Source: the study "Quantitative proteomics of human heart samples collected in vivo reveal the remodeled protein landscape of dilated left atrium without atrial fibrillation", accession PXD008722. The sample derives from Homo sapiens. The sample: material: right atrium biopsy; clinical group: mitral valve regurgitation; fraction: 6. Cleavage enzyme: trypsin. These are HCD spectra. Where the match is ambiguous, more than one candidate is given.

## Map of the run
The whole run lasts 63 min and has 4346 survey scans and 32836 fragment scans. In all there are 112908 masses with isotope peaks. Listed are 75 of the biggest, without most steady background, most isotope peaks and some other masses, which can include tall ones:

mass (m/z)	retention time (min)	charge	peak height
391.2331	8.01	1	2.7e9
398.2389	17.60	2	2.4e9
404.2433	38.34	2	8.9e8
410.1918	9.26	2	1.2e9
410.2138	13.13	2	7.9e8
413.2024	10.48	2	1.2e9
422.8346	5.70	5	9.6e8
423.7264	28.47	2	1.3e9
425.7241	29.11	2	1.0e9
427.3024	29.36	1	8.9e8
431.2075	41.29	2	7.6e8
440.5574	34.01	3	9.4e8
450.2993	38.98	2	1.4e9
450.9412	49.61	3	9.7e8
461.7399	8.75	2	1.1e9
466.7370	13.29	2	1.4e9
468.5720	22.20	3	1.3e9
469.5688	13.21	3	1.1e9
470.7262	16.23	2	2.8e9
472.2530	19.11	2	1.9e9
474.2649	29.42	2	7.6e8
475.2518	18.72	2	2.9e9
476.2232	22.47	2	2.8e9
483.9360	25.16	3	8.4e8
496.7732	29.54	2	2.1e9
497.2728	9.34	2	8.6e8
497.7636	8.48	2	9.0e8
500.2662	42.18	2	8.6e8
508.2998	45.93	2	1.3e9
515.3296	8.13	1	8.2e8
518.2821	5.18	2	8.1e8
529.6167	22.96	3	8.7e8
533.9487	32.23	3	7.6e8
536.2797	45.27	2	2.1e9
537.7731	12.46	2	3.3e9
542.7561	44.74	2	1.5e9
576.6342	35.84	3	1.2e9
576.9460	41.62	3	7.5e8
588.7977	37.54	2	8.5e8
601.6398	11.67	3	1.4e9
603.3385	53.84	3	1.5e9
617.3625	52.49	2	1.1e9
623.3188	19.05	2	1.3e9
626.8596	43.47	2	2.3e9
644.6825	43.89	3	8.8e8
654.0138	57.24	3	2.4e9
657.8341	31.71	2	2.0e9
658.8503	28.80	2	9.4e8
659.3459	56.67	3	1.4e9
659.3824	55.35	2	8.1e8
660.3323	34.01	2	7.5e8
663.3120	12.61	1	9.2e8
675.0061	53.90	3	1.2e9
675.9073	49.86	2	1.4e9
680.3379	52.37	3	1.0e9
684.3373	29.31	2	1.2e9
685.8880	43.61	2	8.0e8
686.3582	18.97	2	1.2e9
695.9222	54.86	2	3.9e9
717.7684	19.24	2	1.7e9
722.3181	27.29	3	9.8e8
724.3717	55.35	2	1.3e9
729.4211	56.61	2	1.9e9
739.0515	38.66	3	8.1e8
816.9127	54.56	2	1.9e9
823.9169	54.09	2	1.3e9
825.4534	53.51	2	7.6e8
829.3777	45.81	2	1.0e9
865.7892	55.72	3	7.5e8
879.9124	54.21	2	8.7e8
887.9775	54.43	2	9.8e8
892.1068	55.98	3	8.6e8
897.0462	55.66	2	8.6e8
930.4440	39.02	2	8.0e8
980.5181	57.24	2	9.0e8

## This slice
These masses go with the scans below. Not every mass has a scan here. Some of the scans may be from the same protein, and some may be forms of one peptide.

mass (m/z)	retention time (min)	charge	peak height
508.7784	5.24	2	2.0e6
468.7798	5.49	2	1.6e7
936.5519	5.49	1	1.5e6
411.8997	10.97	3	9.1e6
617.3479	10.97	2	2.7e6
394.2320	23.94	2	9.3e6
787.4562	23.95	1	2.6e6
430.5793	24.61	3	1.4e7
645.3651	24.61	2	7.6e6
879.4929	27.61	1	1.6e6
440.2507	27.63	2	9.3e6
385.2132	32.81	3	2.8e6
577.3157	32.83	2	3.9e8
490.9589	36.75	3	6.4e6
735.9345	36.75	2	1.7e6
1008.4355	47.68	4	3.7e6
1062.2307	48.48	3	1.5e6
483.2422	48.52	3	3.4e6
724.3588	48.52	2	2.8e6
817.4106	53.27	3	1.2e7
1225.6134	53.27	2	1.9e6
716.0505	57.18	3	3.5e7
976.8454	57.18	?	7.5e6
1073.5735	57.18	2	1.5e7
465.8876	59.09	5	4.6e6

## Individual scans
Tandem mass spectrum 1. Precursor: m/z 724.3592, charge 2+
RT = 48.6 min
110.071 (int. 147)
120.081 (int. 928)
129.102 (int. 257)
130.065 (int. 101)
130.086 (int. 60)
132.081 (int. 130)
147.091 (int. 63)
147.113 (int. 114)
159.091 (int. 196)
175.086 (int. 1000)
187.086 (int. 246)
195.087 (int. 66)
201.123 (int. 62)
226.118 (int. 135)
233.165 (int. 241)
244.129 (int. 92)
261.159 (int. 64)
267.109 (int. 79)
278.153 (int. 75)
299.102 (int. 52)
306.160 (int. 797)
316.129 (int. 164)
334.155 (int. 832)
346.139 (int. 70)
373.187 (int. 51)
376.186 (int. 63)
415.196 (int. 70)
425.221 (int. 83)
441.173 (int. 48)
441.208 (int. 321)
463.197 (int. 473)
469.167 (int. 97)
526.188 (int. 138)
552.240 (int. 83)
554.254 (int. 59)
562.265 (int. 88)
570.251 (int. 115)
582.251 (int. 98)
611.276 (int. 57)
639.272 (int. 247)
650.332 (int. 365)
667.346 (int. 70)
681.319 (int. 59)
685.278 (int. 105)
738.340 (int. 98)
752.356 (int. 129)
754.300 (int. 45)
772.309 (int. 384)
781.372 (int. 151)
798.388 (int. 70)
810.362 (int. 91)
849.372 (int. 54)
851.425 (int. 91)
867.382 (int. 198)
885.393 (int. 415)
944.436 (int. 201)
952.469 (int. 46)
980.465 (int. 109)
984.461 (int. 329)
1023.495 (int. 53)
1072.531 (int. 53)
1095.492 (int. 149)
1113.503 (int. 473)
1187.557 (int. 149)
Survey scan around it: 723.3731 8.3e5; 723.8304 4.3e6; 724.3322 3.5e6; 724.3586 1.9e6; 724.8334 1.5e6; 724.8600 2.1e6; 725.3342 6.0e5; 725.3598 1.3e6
Sequence: FLDKYMPQFMK (confidence 0.99)
Protein: Oligoribonuclease, mitochondrial (REXO2, Q9Y3B8)
Peak labels:
120.081 → imm(F)
650.332 → y5
129.102 → y1-H2O
233.165 → a2
944.436 → y7
781.372 → y6
1187.557 → y9
147.113 → y1
425.221 → y3
278.153 → y2
667.346 → b5
798.388 → b6
261.159 → b2
376.186 → b3
130.086 → y1-NH3
1023.495 → b8
1072.531 → y8
373.187 → int. PQF

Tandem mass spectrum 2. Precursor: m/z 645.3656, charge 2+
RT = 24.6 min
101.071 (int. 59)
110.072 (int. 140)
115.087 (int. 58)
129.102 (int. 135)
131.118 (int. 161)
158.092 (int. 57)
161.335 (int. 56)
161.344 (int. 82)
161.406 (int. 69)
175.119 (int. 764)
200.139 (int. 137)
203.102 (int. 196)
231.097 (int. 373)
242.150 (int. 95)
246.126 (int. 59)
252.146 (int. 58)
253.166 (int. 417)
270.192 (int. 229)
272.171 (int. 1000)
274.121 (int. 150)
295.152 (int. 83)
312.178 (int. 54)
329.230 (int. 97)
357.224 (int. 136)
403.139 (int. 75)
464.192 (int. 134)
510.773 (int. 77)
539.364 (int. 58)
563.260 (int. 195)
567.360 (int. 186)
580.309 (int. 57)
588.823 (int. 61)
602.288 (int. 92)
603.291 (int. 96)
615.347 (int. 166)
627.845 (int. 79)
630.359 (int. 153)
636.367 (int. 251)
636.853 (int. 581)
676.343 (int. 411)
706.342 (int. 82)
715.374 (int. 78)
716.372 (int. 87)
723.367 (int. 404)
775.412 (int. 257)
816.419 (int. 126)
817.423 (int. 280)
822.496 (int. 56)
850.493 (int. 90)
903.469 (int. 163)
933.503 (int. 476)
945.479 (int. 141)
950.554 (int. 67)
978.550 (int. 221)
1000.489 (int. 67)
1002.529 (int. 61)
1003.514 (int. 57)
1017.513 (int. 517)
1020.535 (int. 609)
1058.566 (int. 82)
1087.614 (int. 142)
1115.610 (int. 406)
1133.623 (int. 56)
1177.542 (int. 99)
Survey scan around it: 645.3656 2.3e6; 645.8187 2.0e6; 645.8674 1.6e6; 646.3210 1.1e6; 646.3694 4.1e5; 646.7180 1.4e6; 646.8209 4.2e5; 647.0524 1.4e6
Sequence: LRSPLPWQHR (confidence 0.99)
Protein: Basement membrane-specific heparan sulfate proteoglycan core protein (HSPG2, P98160)
Peak labels:
175.119 → y1
1020.535 → y8
636.853 → prec-NH3²⁺
933.503 → y7
253.166 → b2-NH3
1115.610 → b9
723.367 → y5
270.192 → b2
978.550 → b8
567.360 → b5
1087.614 → a9
110.072 → imm(H)
357.224 → b3
329.230 → a3
850.493 → b7
295.152 → y2-NH3
706.342 → y5-NH3
510.773 → y8²⁺
950.554 → a8
1002.529 → y8-H2O
588.823 → y9²⁺
101.071 → imm(Q)
539.364 → a5
158.092 → y1-NH3
580.309 → y9-NH3²⁺
1003.514 → y8-NH3
822.496 → a7
312.178 → y2
Likely also present: IC[Carbamidomethyl]NQVLVC[Carbamidomethyl]ER (2+, m/z 645.82): b2 274.121, y3 464.192, y4 563.260, y5 676.343, y6 775.412, y7 903.469, y8 1017.513, y9 1177.542

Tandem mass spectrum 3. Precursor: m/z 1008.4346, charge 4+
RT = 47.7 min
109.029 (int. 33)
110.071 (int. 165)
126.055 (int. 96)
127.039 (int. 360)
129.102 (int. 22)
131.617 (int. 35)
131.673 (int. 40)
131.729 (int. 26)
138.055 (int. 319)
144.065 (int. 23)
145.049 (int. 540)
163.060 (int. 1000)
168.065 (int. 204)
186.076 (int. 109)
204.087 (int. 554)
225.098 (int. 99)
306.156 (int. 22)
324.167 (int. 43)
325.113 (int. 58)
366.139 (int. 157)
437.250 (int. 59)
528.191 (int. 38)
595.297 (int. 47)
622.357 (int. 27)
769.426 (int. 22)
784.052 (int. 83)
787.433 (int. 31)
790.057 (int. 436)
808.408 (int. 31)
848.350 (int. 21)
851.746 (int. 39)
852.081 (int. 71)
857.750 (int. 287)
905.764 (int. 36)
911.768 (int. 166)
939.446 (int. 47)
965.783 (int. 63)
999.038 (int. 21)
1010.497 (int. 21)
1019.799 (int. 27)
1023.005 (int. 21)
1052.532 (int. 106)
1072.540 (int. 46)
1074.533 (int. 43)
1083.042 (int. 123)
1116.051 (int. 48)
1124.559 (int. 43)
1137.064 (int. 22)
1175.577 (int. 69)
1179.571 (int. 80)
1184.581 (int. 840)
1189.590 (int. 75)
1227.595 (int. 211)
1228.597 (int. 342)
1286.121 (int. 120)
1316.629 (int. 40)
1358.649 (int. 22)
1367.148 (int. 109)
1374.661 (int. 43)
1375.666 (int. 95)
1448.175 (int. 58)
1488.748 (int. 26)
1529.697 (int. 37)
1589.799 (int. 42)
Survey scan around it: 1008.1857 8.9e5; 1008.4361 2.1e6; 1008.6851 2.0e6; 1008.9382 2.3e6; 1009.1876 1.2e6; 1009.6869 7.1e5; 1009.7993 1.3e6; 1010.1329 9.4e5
Sequence: HSVLWNAMIHPLC[Carbamidomethyl]N[Glycan:HexNAc2Hex9]MTLK via the M+1 peak (confidence 0.90)
Protein: Sialate O-acetylesterase (SIAE, Q9HAT2)
Peak labels:
1184.581 → Y1²⁺
204.087 → HexNAc oxonium
790.057 → Y1³⁺
138.055 → HexNAc fragment oxonium
857.750 → Y2³⁺
168.065 → HexNAc-2H2O oxonium
911.768 → Y3³⁺
110.071 → imm(H)
366.139 → HexHexNAc oxonium
1083.042 → Y0²⁺
1286.121 → Y2²⁺
186.076 → HexNAc-H2O oxonium
1367.148 → Y3²⁺
1052.532 → b9
225.098 → b2
1189.590 → b10
965.783 → Y4³⁺
437.250 → b4
1448.175 → Y4²⁺
595.297 → b10²⁺
939.446 → b8
324.167 → b3
528.191 → Hex2HexNAc oxonium
808.408 → b7
1019.799 → Y5³⁺
144.065 → HexNAc fragment oxonium
129.102 → y1-H2O
306.156 → b3-H2O

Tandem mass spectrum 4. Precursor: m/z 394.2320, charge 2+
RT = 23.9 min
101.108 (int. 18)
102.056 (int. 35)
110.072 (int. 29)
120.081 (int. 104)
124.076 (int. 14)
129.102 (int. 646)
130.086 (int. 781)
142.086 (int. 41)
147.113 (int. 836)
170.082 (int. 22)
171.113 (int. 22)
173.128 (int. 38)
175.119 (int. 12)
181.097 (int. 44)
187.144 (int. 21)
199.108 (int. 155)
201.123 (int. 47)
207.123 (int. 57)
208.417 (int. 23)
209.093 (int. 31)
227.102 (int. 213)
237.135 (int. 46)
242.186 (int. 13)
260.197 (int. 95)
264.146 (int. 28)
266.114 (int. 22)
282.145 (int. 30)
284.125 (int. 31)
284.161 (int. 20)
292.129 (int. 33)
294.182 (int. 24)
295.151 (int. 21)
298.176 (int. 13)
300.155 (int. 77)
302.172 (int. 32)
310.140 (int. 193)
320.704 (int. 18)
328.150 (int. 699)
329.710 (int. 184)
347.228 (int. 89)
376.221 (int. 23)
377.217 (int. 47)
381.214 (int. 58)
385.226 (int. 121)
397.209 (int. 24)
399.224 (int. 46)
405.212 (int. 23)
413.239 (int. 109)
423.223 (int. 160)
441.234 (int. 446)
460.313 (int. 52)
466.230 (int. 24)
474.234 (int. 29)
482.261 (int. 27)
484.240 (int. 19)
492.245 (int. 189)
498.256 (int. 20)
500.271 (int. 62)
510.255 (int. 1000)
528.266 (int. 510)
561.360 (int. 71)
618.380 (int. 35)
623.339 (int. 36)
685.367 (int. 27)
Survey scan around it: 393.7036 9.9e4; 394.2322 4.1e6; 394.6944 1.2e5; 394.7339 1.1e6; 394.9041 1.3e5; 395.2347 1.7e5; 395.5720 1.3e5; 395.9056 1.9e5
Sequence: EPTLSLK (confidence 0.99)
Protein: TPR and ankyrin repeat-containing protein 1 (TRANK1, O15050)
Peak labels:
510.255 → b5-H2O
147.113 → y1
130.086 → y1-NH3
328.150 → b3
129.102 → y1-H2O
528.266 → b5
441.234 → b4
227.102 → b2
310.140 → b3-H2O
329.710 → y6²⁺
423.223 → b4-H2O
199.108 → a2
385.226 → prec-H2O²⁺
413.239 → a4
260.197 → y2
347.228 → y3
300.155 → a3
561.360 → y5
500.271 → a5
460.313 → y4
201.123 → int. LS
399.224 → int. PTLS
173.128 → int. LS-CO
623.339 → b6-H2O
102.056 → a1
302.172 → int. TLS
209.093 → b2-H2O
284.161 → int. TLS-H2O
320.704 → y6-H2O²⁺
101.108 → imm(K)
242.186 → y2-H2O

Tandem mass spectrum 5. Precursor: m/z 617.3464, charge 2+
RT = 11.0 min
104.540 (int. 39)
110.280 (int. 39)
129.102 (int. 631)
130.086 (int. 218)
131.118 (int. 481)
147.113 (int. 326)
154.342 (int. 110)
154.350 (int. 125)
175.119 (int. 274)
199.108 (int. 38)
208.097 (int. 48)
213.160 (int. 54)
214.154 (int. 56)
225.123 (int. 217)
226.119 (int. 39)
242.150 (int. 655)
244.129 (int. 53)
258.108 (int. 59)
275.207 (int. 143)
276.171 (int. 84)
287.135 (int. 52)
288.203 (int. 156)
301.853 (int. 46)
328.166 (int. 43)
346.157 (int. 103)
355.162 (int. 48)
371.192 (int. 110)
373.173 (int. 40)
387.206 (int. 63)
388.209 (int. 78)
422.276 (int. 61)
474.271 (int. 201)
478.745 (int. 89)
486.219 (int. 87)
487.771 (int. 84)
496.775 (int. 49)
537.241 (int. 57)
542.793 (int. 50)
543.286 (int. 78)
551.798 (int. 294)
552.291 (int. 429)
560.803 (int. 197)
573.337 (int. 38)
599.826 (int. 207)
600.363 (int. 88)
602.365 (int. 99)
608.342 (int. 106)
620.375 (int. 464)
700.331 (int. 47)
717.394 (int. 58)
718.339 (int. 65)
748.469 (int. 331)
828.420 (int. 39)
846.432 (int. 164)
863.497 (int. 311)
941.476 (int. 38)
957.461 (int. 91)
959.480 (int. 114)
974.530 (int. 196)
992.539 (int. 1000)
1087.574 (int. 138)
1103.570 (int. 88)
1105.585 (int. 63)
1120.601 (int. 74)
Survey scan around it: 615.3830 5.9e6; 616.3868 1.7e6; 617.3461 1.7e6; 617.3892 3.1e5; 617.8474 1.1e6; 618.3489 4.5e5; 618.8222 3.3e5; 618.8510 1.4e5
Sequence: LQEDKPTFKK (confidence 0.99)
Protein: Caldesmon (CALD1, Q05682)
Peak labels:
992.539 → y8
242.150 → b2
129.102 → y1-H2O
620.375 → y5
552.291 → y9-NH3²⁺
748.469 → y6
147.113 → y1
863.497 → y7
551.798 → y9-H2O²⁺
130.086 → y1-NH3
225.123 → b2-NH3
474.271 → int. KPTF
560.803 → y9²⁺
974.530 → y8-H2O
275.207 → y2
1087.574 → b9
959.480 → b8
371.192 → b3
608.342 → prec-H2O²⁺
602.365 → y5-H2O
1103.570 → y9-NH3
486.219 → b4
276.171 → int. FK
487.771 → y8-H2O²⁺
1120.601 → y9
422.276 → y3
258.108 → int. QE
214.154 → a2
244.129 → int. DK
496.775 → y8²⁺
355.162 → int. EDK-H2O
373.173 → int. EDK
941.476 → b8-H2O
199.108 → int. PT

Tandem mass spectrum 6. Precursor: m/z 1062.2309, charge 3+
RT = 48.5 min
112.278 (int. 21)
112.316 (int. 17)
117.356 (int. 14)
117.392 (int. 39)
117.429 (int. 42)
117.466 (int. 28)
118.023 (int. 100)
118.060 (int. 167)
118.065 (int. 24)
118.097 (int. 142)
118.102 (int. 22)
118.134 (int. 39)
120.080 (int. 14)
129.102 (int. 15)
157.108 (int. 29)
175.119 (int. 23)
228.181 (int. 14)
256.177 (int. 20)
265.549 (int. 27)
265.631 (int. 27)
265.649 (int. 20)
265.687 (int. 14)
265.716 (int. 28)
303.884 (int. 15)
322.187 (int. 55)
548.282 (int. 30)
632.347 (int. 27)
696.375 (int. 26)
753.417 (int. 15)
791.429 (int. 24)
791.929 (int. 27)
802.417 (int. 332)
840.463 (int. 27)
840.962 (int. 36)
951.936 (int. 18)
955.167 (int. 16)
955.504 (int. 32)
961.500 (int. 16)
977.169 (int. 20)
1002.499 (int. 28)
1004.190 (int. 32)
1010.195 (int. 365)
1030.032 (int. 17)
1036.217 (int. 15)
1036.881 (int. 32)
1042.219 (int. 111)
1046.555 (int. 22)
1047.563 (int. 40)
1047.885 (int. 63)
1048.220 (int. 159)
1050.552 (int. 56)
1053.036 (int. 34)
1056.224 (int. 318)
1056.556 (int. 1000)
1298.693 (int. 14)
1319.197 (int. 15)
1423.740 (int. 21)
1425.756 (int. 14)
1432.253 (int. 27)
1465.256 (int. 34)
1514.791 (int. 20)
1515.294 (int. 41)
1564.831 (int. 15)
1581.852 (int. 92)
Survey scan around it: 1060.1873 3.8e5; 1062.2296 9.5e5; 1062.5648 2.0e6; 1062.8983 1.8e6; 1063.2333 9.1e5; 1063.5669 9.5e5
Sequence: unassigned

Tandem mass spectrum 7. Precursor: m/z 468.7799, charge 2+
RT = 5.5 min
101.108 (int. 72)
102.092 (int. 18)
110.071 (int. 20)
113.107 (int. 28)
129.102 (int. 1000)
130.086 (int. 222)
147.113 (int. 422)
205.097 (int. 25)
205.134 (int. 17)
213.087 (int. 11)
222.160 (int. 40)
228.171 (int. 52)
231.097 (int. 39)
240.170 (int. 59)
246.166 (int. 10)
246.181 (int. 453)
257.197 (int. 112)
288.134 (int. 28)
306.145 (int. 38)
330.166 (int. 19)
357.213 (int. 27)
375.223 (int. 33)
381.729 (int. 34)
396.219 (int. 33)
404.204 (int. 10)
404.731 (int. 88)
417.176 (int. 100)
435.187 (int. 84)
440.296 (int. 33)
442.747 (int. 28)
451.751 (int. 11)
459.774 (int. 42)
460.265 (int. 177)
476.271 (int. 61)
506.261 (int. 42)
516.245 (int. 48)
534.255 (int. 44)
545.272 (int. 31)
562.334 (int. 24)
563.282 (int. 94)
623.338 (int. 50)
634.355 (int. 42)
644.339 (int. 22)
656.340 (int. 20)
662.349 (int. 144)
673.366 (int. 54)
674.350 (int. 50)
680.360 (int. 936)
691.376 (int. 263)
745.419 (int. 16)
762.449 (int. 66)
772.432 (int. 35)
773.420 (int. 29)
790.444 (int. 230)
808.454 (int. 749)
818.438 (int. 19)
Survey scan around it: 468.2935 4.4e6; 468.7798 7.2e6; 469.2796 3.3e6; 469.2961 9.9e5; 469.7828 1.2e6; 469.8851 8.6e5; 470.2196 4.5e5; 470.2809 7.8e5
Sequence: KKGFTEVK (confidence 0.99)
Protein: Caldesmon (CALD1, Q05682)
Peak labels:
129.102 → y1-H2O
680.360 → y6
808.454 → y7
246.181 → y2
147.113 → y1
691.376 → b6
790.444 → b7
130.086 → y1-NH3
460.265 → prec-NH3²⁺
662.349 → y6-H2O
257.197 → b2
404.731 → y7²⁺
435.187 → int. GFTE
101.108 → a1
762.449 → a7
476.271 → y4
240.170 → b2-NH3
673.366 → b6-H2O
228.171 → y2-H2O
623.338 → y5
674.350 → b6-NH3
459.774 → prec-H2O²⁺
231.097 → int. TE
306.145 → int. GFT
772.432 → b7-H2O
375.223 → y3
396.219 → y7-NH3²⁺
773.420 → b7-NH3
288.134 → int. GFT-H2O
357.213 → y3-H2O
205.097 → int. GF
562.334 → b5
330.166 → int. TEV
213.087 → int. TE-H2O

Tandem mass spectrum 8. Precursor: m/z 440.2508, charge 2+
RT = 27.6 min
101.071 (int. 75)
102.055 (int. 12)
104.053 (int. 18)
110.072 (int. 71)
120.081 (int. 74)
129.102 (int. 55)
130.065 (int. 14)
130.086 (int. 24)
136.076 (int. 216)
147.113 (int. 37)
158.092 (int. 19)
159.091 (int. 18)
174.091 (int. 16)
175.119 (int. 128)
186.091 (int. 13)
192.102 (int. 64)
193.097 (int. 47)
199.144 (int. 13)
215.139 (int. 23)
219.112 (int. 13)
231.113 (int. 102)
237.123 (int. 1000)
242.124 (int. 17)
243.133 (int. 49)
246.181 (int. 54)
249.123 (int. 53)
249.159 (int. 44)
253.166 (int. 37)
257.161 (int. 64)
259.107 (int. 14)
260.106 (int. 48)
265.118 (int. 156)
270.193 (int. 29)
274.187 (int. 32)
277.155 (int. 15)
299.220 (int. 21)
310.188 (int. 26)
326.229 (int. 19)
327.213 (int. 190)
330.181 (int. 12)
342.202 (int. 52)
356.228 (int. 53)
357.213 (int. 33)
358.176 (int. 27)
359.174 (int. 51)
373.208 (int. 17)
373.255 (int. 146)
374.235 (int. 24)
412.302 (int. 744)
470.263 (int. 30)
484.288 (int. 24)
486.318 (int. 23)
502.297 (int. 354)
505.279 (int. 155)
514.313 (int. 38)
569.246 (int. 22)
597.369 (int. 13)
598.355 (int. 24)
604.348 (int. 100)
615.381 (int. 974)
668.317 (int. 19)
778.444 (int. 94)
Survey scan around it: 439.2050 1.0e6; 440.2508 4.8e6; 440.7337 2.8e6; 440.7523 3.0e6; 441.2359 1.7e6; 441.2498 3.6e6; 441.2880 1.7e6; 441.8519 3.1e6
Sequence: TYLEVVR (confidence 0.99)
Protein: E3 UFM1-protein ligase 1 (UFL1, O94874)
Peak labels:
237.123 → a2
615.381 → y5
502.297 → y4
136.076 → imm(Y)
265.118 → b2
373.255 → y3
175.119 → y1
778.444 → y6
257.161 → y2-NH3
356.228 → y3-NH3
342.202 → int. LEV
243.133 → int. LE
249.159 → int. YL-CO
274.187 → y2
484.288 → y4-H2O
598.355 → y5-NH3
215.139 → int. LE-CO
158.092 → y1-NH3
277.155 → int. YL
597.369 → y5-H2O
199.144 → int. VV
102.055 → imm(E)

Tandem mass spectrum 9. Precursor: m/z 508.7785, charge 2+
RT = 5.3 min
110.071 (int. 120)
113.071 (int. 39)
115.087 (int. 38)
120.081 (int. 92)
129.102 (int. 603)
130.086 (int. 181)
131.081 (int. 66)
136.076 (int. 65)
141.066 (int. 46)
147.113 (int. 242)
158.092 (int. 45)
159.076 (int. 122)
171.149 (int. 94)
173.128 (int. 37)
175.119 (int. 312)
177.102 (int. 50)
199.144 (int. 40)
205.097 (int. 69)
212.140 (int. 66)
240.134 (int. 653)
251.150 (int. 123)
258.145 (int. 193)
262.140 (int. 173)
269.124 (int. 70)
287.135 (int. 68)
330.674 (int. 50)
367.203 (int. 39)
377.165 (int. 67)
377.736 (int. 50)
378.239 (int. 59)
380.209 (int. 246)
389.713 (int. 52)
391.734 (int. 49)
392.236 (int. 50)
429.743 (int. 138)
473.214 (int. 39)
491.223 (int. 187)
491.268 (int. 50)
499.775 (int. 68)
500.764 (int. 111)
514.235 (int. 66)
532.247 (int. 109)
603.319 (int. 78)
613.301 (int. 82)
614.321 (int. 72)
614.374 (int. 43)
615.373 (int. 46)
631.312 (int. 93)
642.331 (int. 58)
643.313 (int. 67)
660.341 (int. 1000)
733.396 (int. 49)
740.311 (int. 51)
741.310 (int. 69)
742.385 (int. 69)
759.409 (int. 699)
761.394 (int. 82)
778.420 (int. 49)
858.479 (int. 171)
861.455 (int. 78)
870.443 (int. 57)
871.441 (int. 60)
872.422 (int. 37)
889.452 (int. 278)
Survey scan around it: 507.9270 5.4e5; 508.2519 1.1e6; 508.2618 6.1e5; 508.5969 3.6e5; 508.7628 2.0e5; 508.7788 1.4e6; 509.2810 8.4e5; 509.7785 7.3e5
Sequence: GTVVGGRQDK (confidence 0.99)
Protein: E3 UFM1-protein ligase 1 (UFL1, O94874)
Peak labels:
660.341 → y6
759.409 → y7
240.134 → b3-H2O
129.102 → y1-H2O
380.209 → y7²⁺
147.113 → y1
258.145 → b3
130.086 → y1-NH3
262.140 → y2
858.479 → y8
429.743 → y8²⁺
159.076 → b2
171.149 → int. VV-CO
603.319 → y5
742.385 → y7-NH3
499.775 → prec-H2O²⁺
643.313 → y6-NH3
131.081 → a2
871.441 → b9 iso1
642.331 → y6-H2O
870.443 → b9
330.674 → y6²⁺
141.066 → b2-H2O
199.144 → int. VV

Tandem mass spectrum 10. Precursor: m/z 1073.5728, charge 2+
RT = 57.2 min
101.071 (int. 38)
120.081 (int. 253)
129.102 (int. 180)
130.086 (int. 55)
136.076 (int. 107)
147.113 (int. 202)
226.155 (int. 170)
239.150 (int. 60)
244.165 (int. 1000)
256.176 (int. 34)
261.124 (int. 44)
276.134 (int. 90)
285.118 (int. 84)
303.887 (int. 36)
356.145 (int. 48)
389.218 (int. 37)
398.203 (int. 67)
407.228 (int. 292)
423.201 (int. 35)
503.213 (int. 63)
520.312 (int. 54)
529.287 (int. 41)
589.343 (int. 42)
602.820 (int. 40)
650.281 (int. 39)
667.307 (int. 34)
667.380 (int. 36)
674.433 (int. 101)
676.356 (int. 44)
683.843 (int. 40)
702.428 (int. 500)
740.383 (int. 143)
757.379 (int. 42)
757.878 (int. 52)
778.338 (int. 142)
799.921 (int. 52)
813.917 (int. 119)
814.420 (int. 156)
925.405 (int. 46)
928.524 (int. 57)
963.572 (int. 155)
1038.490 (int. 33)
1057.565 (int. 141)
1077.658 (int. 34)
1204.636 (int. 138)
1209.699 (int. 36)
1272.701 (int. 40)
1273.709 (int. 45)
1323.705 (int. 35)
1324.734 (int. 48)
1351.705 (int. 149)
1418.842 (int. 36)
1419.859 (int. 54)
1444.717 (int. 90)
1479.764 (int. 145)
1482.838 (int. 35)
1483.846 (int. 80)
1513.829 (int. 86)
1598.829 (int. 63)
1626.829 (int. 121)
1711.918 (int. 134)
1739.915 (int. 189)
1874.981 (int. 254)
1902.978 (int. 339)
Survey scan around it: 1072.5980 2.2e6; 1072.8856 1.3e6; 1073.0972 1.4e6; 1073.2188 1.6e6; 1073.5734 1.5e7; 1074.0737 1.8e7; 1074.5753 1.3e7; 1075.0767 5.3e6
Sequence: VRYGLIPEEFFQFLYPK (confidence 0.99)
Protein: ATP synthase peripheral stalk subunit b, mitochondrial (ATP5PB, P24539)
Peak labels:
244.165 → y2
702.428 → b6
1902.978 → b15
407.228 → y3
1874.981 → a15
120.081 → imm(F)
147.113 → y1
1739.915 → b14
129.102 → y1-H2O
226.155 → y2-H2O
814.420 → b13²⁺ iso1
1351.705 → b11
1479.764 → b12
740.383 → b12²⁺
778.338 → int. PEEFFQ
1057.565 → b9
1204.636 → b10
1711.918 → a14
1626.829 → b13
813.917 → b13²⁺
136.076 → imm(Y)
674.433 → a6
276.134 → int. FQ
1444.717 → y11
503.213 → int. PEEF
1598.829 → a13
239.150 → b2-NH3
928.524 → b8
130.086 → y1-NH3
520.312 → y4
356.145 → int. PEE
676.356 → b11²⁺
261.124 → int. YP
589.343 → b5
529.287 → b9²⁺
602.820 → b10²⁺
650.281 → int. PEEFF
101.071 → imm(Q)
389.218 → y3-H2O
667.380 → y5
423.201 → int. FFQ
1323.705 → a11
256.176 → b2

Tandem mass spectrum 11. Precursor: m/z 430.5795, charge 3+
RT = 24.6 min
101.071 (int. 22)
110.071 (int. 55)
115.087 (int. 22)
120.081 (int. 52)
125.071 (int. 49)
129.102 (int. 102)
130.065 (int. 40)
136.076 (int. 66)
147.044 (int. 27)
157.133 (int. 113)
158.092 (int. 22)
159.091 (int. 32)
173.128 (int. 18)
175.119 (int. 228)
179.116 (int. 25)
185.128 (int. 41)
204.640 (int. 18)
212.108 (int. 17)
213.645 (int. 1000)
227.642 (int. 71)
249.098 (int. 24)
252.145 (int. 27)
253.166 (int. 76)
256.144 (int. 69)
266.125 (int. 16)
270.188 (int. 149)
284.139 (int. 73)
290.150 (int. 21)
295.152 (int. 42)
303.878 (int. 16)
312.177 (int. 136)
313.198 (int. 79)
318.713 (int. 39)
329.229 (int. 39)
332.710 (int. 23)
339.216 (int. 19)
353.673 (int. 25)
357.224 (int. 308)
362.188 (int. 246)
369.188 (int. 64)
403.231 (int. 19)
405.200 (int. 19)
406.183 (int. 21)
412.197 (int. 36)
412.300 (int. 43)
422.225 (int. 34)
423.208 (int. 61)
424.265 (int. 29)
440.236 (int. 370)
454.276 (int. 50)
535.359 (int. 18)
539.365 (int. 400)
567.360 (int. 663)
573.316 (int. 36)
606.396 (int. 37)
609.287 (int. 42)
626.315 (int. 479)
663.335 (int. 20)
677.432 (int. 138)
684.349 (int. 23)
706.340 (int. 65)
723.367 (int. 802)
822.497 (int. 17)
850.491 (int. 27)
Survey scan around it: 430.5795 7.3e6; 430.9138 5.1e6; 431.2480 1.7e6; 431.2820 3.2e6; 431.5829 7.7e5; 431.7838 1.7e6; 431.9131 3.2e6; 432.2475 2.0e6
The same neutral mass as scan 2, at another charge and at about the same time. The peaks in common include that scan's b3, b5, b7, y1, y2 and y5.
Sequence: LRSPLPWQHR (confidence 0.99)
Protein: Basement membrane-specific heparan sulfate proteoglycan core protein (HSPG2, P98160)
Peak labels:
723.367 → y5
567.360 → b5
626.315 → y4
539.365 → a5
440.236 → y3
357.224 → b3
362.188 → y5²⁺
175.119 → y1
312.177 → y2
253.166 → b2-NH3
284.139 → int. PW
227.642 → b4²⁺
256.144 → int. PW-CO
706.340 → y5-NH3
423.208 → y3-NH3
110.071 → imm(H)
454.276 → b4
609.287 → y4-NH3
295.152 → y2-NH3
329.229 → a3
412.197 → int. PWQ
422.225 → y3-H2O
159.091 → imm(W)
850.491 → b7
353.673 → y5-NH3²⁺
179.116 → b3²⁺
332.710 → b6²⁺
101.071 → imm(Q)
158.092 → y1-NH3
339.216 → b3-H2O
822.497 → a7
212.108 → y3-NH3²⁺
266.125 → int. QH

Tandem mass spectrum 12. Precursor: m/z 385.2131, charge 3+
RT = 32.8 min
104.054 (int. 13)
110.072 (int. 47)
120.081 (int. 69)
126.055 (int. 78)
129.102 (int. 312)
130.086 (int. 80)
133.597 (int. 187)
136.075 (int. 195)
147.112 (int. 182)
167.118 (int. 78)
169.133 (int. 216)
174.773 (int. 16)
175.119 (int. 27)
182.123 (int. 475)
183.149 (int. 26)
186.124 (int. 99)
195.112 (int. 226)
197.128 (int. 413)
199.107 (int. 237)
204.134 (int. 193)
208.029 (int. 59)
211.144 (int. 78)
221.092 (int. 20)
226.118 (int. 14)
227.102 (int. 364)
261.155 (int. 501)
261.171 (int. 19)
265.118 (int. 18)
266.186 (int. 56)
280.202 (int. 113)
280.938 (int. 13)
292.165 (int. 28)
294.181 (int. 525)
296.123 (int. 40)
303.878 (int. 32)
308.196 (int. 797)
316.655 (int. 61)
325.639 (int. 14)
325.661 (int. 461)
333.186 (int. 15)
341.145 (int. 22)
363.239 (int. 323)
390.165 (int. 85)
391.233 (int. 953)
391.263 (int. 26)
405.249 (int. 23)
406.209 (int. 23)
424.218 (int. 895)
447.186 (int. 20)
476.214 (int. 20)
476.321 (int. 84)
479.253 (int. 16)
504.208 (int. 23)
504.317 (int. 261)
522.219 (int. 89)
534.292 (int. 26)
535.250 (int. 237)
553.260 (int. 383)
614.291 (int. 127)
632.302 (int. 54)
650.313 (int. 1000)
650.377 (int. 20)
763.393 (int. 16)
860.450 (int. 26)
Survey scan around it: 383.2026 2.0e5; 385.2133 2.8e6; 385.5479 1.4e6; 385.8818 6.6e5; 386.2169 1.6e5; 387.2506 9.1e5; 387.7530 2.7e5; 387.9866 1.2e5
Sequence: PVPPLPEYGGK (confidence 0.99)
Protein: ATP synthase peripheral stalk subunit b, mitochondrial (ATP5PB, P24539)
Peak labels:
650.313 → y6
391.233 → b4
424.218 → y4
308.196 → int. PPL
294.181 → b3
261.155 → y3
325.661 → y6²⁺
197.128 → b2
553.260 → y5
227.102 → int. PE
363.239 → a4
129.102 → y1-H2O
504.317 → b5
535.250 → y5-H2O
199.107 → int. PE-CO
195.112 → int. PP
169.133 → a2
136.075 → imm(Y)
204.134 → y2
147.112 → y1
186.124 → y2-H2O
390.165 → int. PEY
476.321 → a5
130.086 → y1-NH3
211.144 → int. PL
167.118 → int. PP-CO
316.655 → y6-H2O²⁺
266.186 → a3
632.302 → y6-H2O
860.450 → y8
534.292 → int. PPLPE
183.149 → int. PL-CO
405.249 → int. PPLP
406.209 → y4-H2O
504.208 → int. PEYGG
221.092 → int. YG
447.186 → int. PEYG
763.393 → y7
479.253 → y9²⁺

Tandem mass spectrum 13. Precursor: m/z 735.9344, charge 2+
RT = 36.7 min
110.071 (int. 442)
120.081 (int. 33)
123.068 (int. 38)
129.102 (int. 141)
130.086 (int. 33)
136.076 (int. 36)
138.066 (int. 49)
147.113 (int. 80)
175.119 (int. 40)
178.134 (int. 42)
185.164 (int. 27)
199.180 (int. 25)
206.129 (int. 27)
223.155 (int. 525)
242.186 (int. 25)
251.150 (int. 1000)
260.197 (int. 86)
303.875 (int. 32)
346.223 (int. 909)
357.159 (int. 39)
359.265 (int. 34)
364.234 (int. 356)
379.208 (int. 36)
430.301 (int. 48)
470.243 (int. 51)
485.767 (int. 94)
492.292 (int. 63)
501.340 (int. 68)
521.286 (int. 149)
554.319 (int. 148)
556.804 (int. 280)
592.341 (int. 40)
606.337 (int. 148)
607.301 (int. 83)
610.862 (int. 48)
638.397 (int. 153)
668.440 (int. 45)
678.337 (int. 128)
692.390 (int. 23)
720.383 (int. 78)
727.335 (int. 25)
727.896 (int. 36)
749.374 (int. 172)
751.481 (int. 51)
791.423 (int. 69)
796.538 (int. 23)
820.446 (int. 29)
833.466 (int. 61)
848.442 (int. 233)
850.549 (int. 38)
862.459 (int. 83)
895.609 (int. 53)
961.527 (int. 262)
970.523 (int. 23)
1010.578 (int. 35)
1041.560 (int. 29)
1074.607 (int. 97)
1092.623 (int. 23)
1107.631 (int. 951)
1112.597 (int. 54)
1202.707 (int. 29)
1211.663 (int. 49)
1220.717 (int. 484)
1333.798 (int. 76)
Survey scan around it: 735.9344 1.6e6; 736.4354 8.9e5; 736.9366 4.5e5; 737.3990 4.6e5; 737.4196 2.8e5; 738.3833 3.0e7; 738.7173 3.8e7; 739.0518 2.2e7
Sequence: HLLPC[Carbamidomethyl]VIHAAVLK (confidence 0.99)
Protein: Rab3 GTPase-activating protein catalytic subunit (RAB3GAP1, Q15042)
Peak labels:
251.150 → b2
1107.631 → y10
346.223 → b3-H2O
223.155 → a2
1220.717 → y11
110.071 → imm(H)
364.234 → b3
556.804 → b10²⁺
638.397 → y6
521.286 → b9²⁺
554.319 → y10²⁺
606.337 → b11²⁺
129.102 → y1-H2O
678.337 → int. PC[Carbamidomethyl]VIHA
485.767 → b8²⁺
260.197 → y2
607.301 → int. PC[Carbamidomethyl]VIH
147.113 → y1
720.383 → b6
1333.798 → y12
501.340 → y5
833.466 → b7
1112.597 → b10
470.243 → int. LPC[Carbamidomethyl]V
751.481 → y7
1211.663 → b11
430.301 → y4
610.862 → y11²⁺
357.159 → int. PC[Carbamidomethyl]V
850.549 → y8
379.208 → int. HAAV
1010.578 → y9
359.265 → y3
130.086 → y1-NH3
1041.560 → b9
242.186 → y2-H2O
970.523 → b8
692.390 → a6

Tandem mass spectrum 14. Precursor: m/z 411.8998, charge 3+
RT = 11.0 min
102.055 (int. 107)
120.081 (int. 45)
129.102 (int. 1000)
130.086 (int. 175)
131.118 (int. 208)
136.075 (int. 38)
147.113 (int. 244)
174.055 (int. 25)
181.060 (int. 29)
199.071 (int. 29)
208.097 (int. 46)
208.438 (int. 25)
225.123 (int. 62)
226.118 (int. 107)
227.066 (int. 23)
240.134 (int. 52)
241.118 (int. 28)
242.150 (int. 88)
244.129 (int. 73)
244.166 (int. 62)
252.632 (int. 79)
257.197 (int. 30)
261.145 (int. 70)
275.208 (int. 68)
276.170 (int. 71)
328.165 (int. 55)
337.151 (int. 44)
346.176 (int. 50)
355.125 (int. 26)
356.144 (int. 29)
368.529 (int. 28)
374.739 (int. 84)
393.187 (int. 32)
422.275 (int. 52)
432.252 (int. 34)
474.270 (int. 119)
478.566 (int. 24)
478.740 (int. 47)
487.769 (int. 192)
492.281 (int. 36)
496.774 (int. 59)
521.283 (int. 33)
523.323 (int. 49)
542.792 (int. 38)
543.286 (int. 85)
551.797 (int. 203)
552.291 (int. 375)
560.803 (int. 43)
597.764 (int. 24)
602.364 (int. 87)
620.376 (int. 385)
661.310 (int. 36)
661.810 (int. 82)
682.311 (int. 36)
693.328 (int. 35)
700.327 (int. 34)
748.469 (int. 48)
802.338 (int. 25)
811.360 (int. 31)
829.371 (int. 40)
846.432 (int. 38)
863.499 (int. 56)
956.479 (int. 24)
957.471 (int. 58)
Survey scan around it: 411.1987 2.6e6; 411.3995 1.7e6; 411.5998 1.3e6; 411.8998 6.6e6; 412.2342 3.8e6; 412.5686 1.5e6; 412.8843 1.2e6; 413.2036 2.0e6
Same neutral mass as scan 5, at another charge and at about the same time. Shared peaks include scan 5's y1, y2, y3, y5, y6, y7, y8²⁺ and y9²⁺.
Sequence: LQEDKPTFKK (confidence 0.99)
Protein: Caldesmon (CALD1, Q05682)
Peak labels:
129.102 → y1-H2O
620.376 → y5
552.291 → y9-NH3²⁺
147.113 → y1
551.797 → y9-H2O²⁺
487.769 → y8-H2O²⁺
130.086 → y1-NH3
474.270 → int. KPTF
102.055 → imm(E)
242.150 → b2
602.364 → y5-H2O
374.739 → y6²⁺
244.129 → int. DK
276.170 → int. FK
275.208 → y2
225.123 → b2-NH3
496.774 → y8²⁺
863.499 → y7
328.165 → int. PTF-H2O
422.275 → y3
346.176 → int. PTF
523.323 → y4
748.469 → y6
120.081 → imm(F)
560.803 → y9²⁺
432.252 → y7²⁺
257.197 → y2-H2O

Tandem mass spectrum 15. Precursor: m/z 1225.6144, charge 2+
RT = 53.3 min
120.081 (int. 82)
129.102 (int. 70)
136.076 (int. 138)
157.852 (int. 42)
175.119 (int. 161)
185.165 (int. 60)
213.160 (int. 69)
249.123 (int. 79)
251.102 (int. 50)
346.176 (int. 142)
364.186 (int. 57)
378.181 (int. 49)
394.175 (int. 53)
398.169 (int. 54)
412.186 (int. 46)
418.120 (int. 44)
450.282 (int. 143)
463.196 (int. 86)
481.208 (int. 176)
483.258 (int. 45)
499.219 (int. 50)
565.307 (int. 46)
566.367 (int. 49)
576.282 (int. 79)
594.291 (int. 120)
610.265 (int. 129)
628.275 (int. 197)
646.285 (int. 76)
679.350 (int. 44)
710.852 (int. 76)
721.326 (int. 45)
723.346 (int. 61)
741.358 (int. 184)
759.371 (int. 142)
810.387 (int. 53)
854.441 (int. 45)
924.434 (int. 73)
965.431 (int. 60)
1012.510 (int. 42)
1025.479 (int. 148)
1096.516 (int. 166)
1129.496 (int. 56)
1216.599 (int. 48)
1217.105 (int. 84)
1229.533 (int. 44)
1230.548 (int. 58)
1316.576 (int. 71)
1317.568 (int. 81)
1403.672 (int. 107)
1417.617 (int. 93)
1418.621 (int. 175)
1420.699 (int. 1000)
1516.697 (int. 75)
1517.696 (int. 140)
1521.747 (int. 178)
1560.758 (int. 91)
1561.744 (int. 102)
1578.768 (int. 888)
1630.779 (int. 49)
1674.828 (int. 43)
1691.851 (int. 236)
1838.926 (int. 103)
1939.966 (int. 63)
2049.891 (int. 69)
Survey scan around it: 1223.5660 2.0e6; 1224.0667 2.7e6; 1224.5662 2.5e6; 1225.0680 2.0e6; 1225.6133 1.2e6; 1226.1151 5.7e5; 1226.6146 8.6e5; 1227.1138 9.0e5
Sequence: ISYFTFIGTPVQATNMNDFKR (confidence 0.99)
Protein: Thioredoxin-like protein 1 (TXNL1, O43396)
Peak labels:
1420.699 → y12
1578.768 → y14
1691.851 → y15
741.358 → b6-H2O
1521.747 → y13
1096.516 → y9
175.119 → y1
1025.479 → y8
450.282 → y3
759.371 → b6
346.176 → b3-H2O
136.076 → imm(Y)
594.291 → b5-H2O
1403.672 → y12-NH3
1838.926 → y16
1561.744 → y14-NH3
1560.758 → y14-H2O
1217.105 → prec-NH3²⁺
120.081 → imm(F)
249.123 → int. FT
710.852 → y12²⁺
924.434 → y7
1939.966 → y17
364.186 → b3
398.169 → int. SYF
394.175 → int. YFT-H2O
810.387 → y6
251.102 → int. SY
499.219 → int. SYFT
1216.599 → prec-H2O²⁺
412.186 → int. YFT
565.307 → y4
854.441 → b7-H2O
679.350 → y5
1674.828 → y15-NH3
1012.510 → b9-H2O

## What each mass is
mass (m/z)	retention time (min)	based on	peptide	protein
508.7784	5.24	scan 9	GTVVGGRQDK	UFL1
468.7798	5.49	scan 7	KKGFTEVK	CALD1
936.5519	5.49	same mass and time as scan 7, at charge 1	KKGFTEVK	CALD1
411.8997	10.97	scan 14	LQEDKPTFKK	CALD1
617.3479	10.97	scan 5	LQEDKPTFKK	CALD1
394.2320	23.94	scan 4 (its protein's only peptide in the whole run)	EPTLSLK	TRANK1 (rests on one peptide)
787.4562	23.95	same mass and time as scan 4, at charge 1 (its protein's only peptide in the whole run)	EPTLSLK	TRANK1 (rests on one peptide)
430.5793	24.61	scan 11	LRSPLPWQHR	HSPG2
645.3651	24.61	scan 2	LRSPLPWQHR	HSPG2
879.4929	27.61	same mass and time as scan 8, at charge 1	TYLEVVR	UFL1
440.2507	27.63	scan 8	TYLEVVR	UFL1
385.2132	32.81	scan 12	PVPPLPEYGGK	ATP5PB
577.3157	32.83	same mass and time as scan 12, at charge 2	PVPPLPEYGGK	ATP5PB
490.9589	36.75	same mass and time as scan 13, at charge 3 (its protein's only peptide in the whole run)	HLLPC[Carbamidomethyl]VIHAAVLK	RAB3GAP1 (rests on one peptide)
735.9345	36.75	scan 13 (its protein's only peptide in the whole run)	HLLPC[Carbamidomethyl]VIHAAVLK	RAB3GAP1 (rests on one peptide)
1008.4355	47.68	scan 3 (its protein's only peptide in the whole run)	HSVLWNAMIHPLC[Carbamidomethyl]N[Glycan:HexNAc2Hex9]MTLK via the M+1 peak	SIAE (rests on one peptide)
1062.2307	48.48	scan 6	unknown	-
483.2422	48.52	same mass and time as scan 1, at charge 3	FLDKYMPQFMK	REXO2
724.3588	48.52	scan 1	FLDKYMPQFMK	REXO2
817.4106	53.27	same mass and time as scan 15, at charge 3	ISYFTFIGTPVQATNMNDFKR	TXNL1
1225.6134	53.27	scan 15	ISYFTFIGTPVQATNMNDFKR	TXNL1
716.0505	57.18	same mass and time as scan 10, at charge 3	VRYGLIPEEFFQFLYPK	ATP5PB
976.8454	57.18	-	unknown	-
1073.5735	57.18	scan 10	VRYGLIPEEFFQFLYPK	ATP5PB
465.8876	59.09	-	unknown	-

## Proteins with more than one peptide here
- Scans 5, 7 and 14: 2 peptides of Caldesmon (CALD1, Q05682). These scans cover residues 451-460 and 485-492 of its 793 residues.
- Scans 8 and 9: 2 peptides of E3 UFM1-protein ligase 1 (UFL1, O94874). These scans cover residues 232-241 and 512-518 of its 794 residues.
- Scans 10 and 12: 2 peptides of ATP synthase peripheral stalk subunit b, mitochondrial (ATP5PB, P24539). These scans cover residues 43-70 of its 256 residues.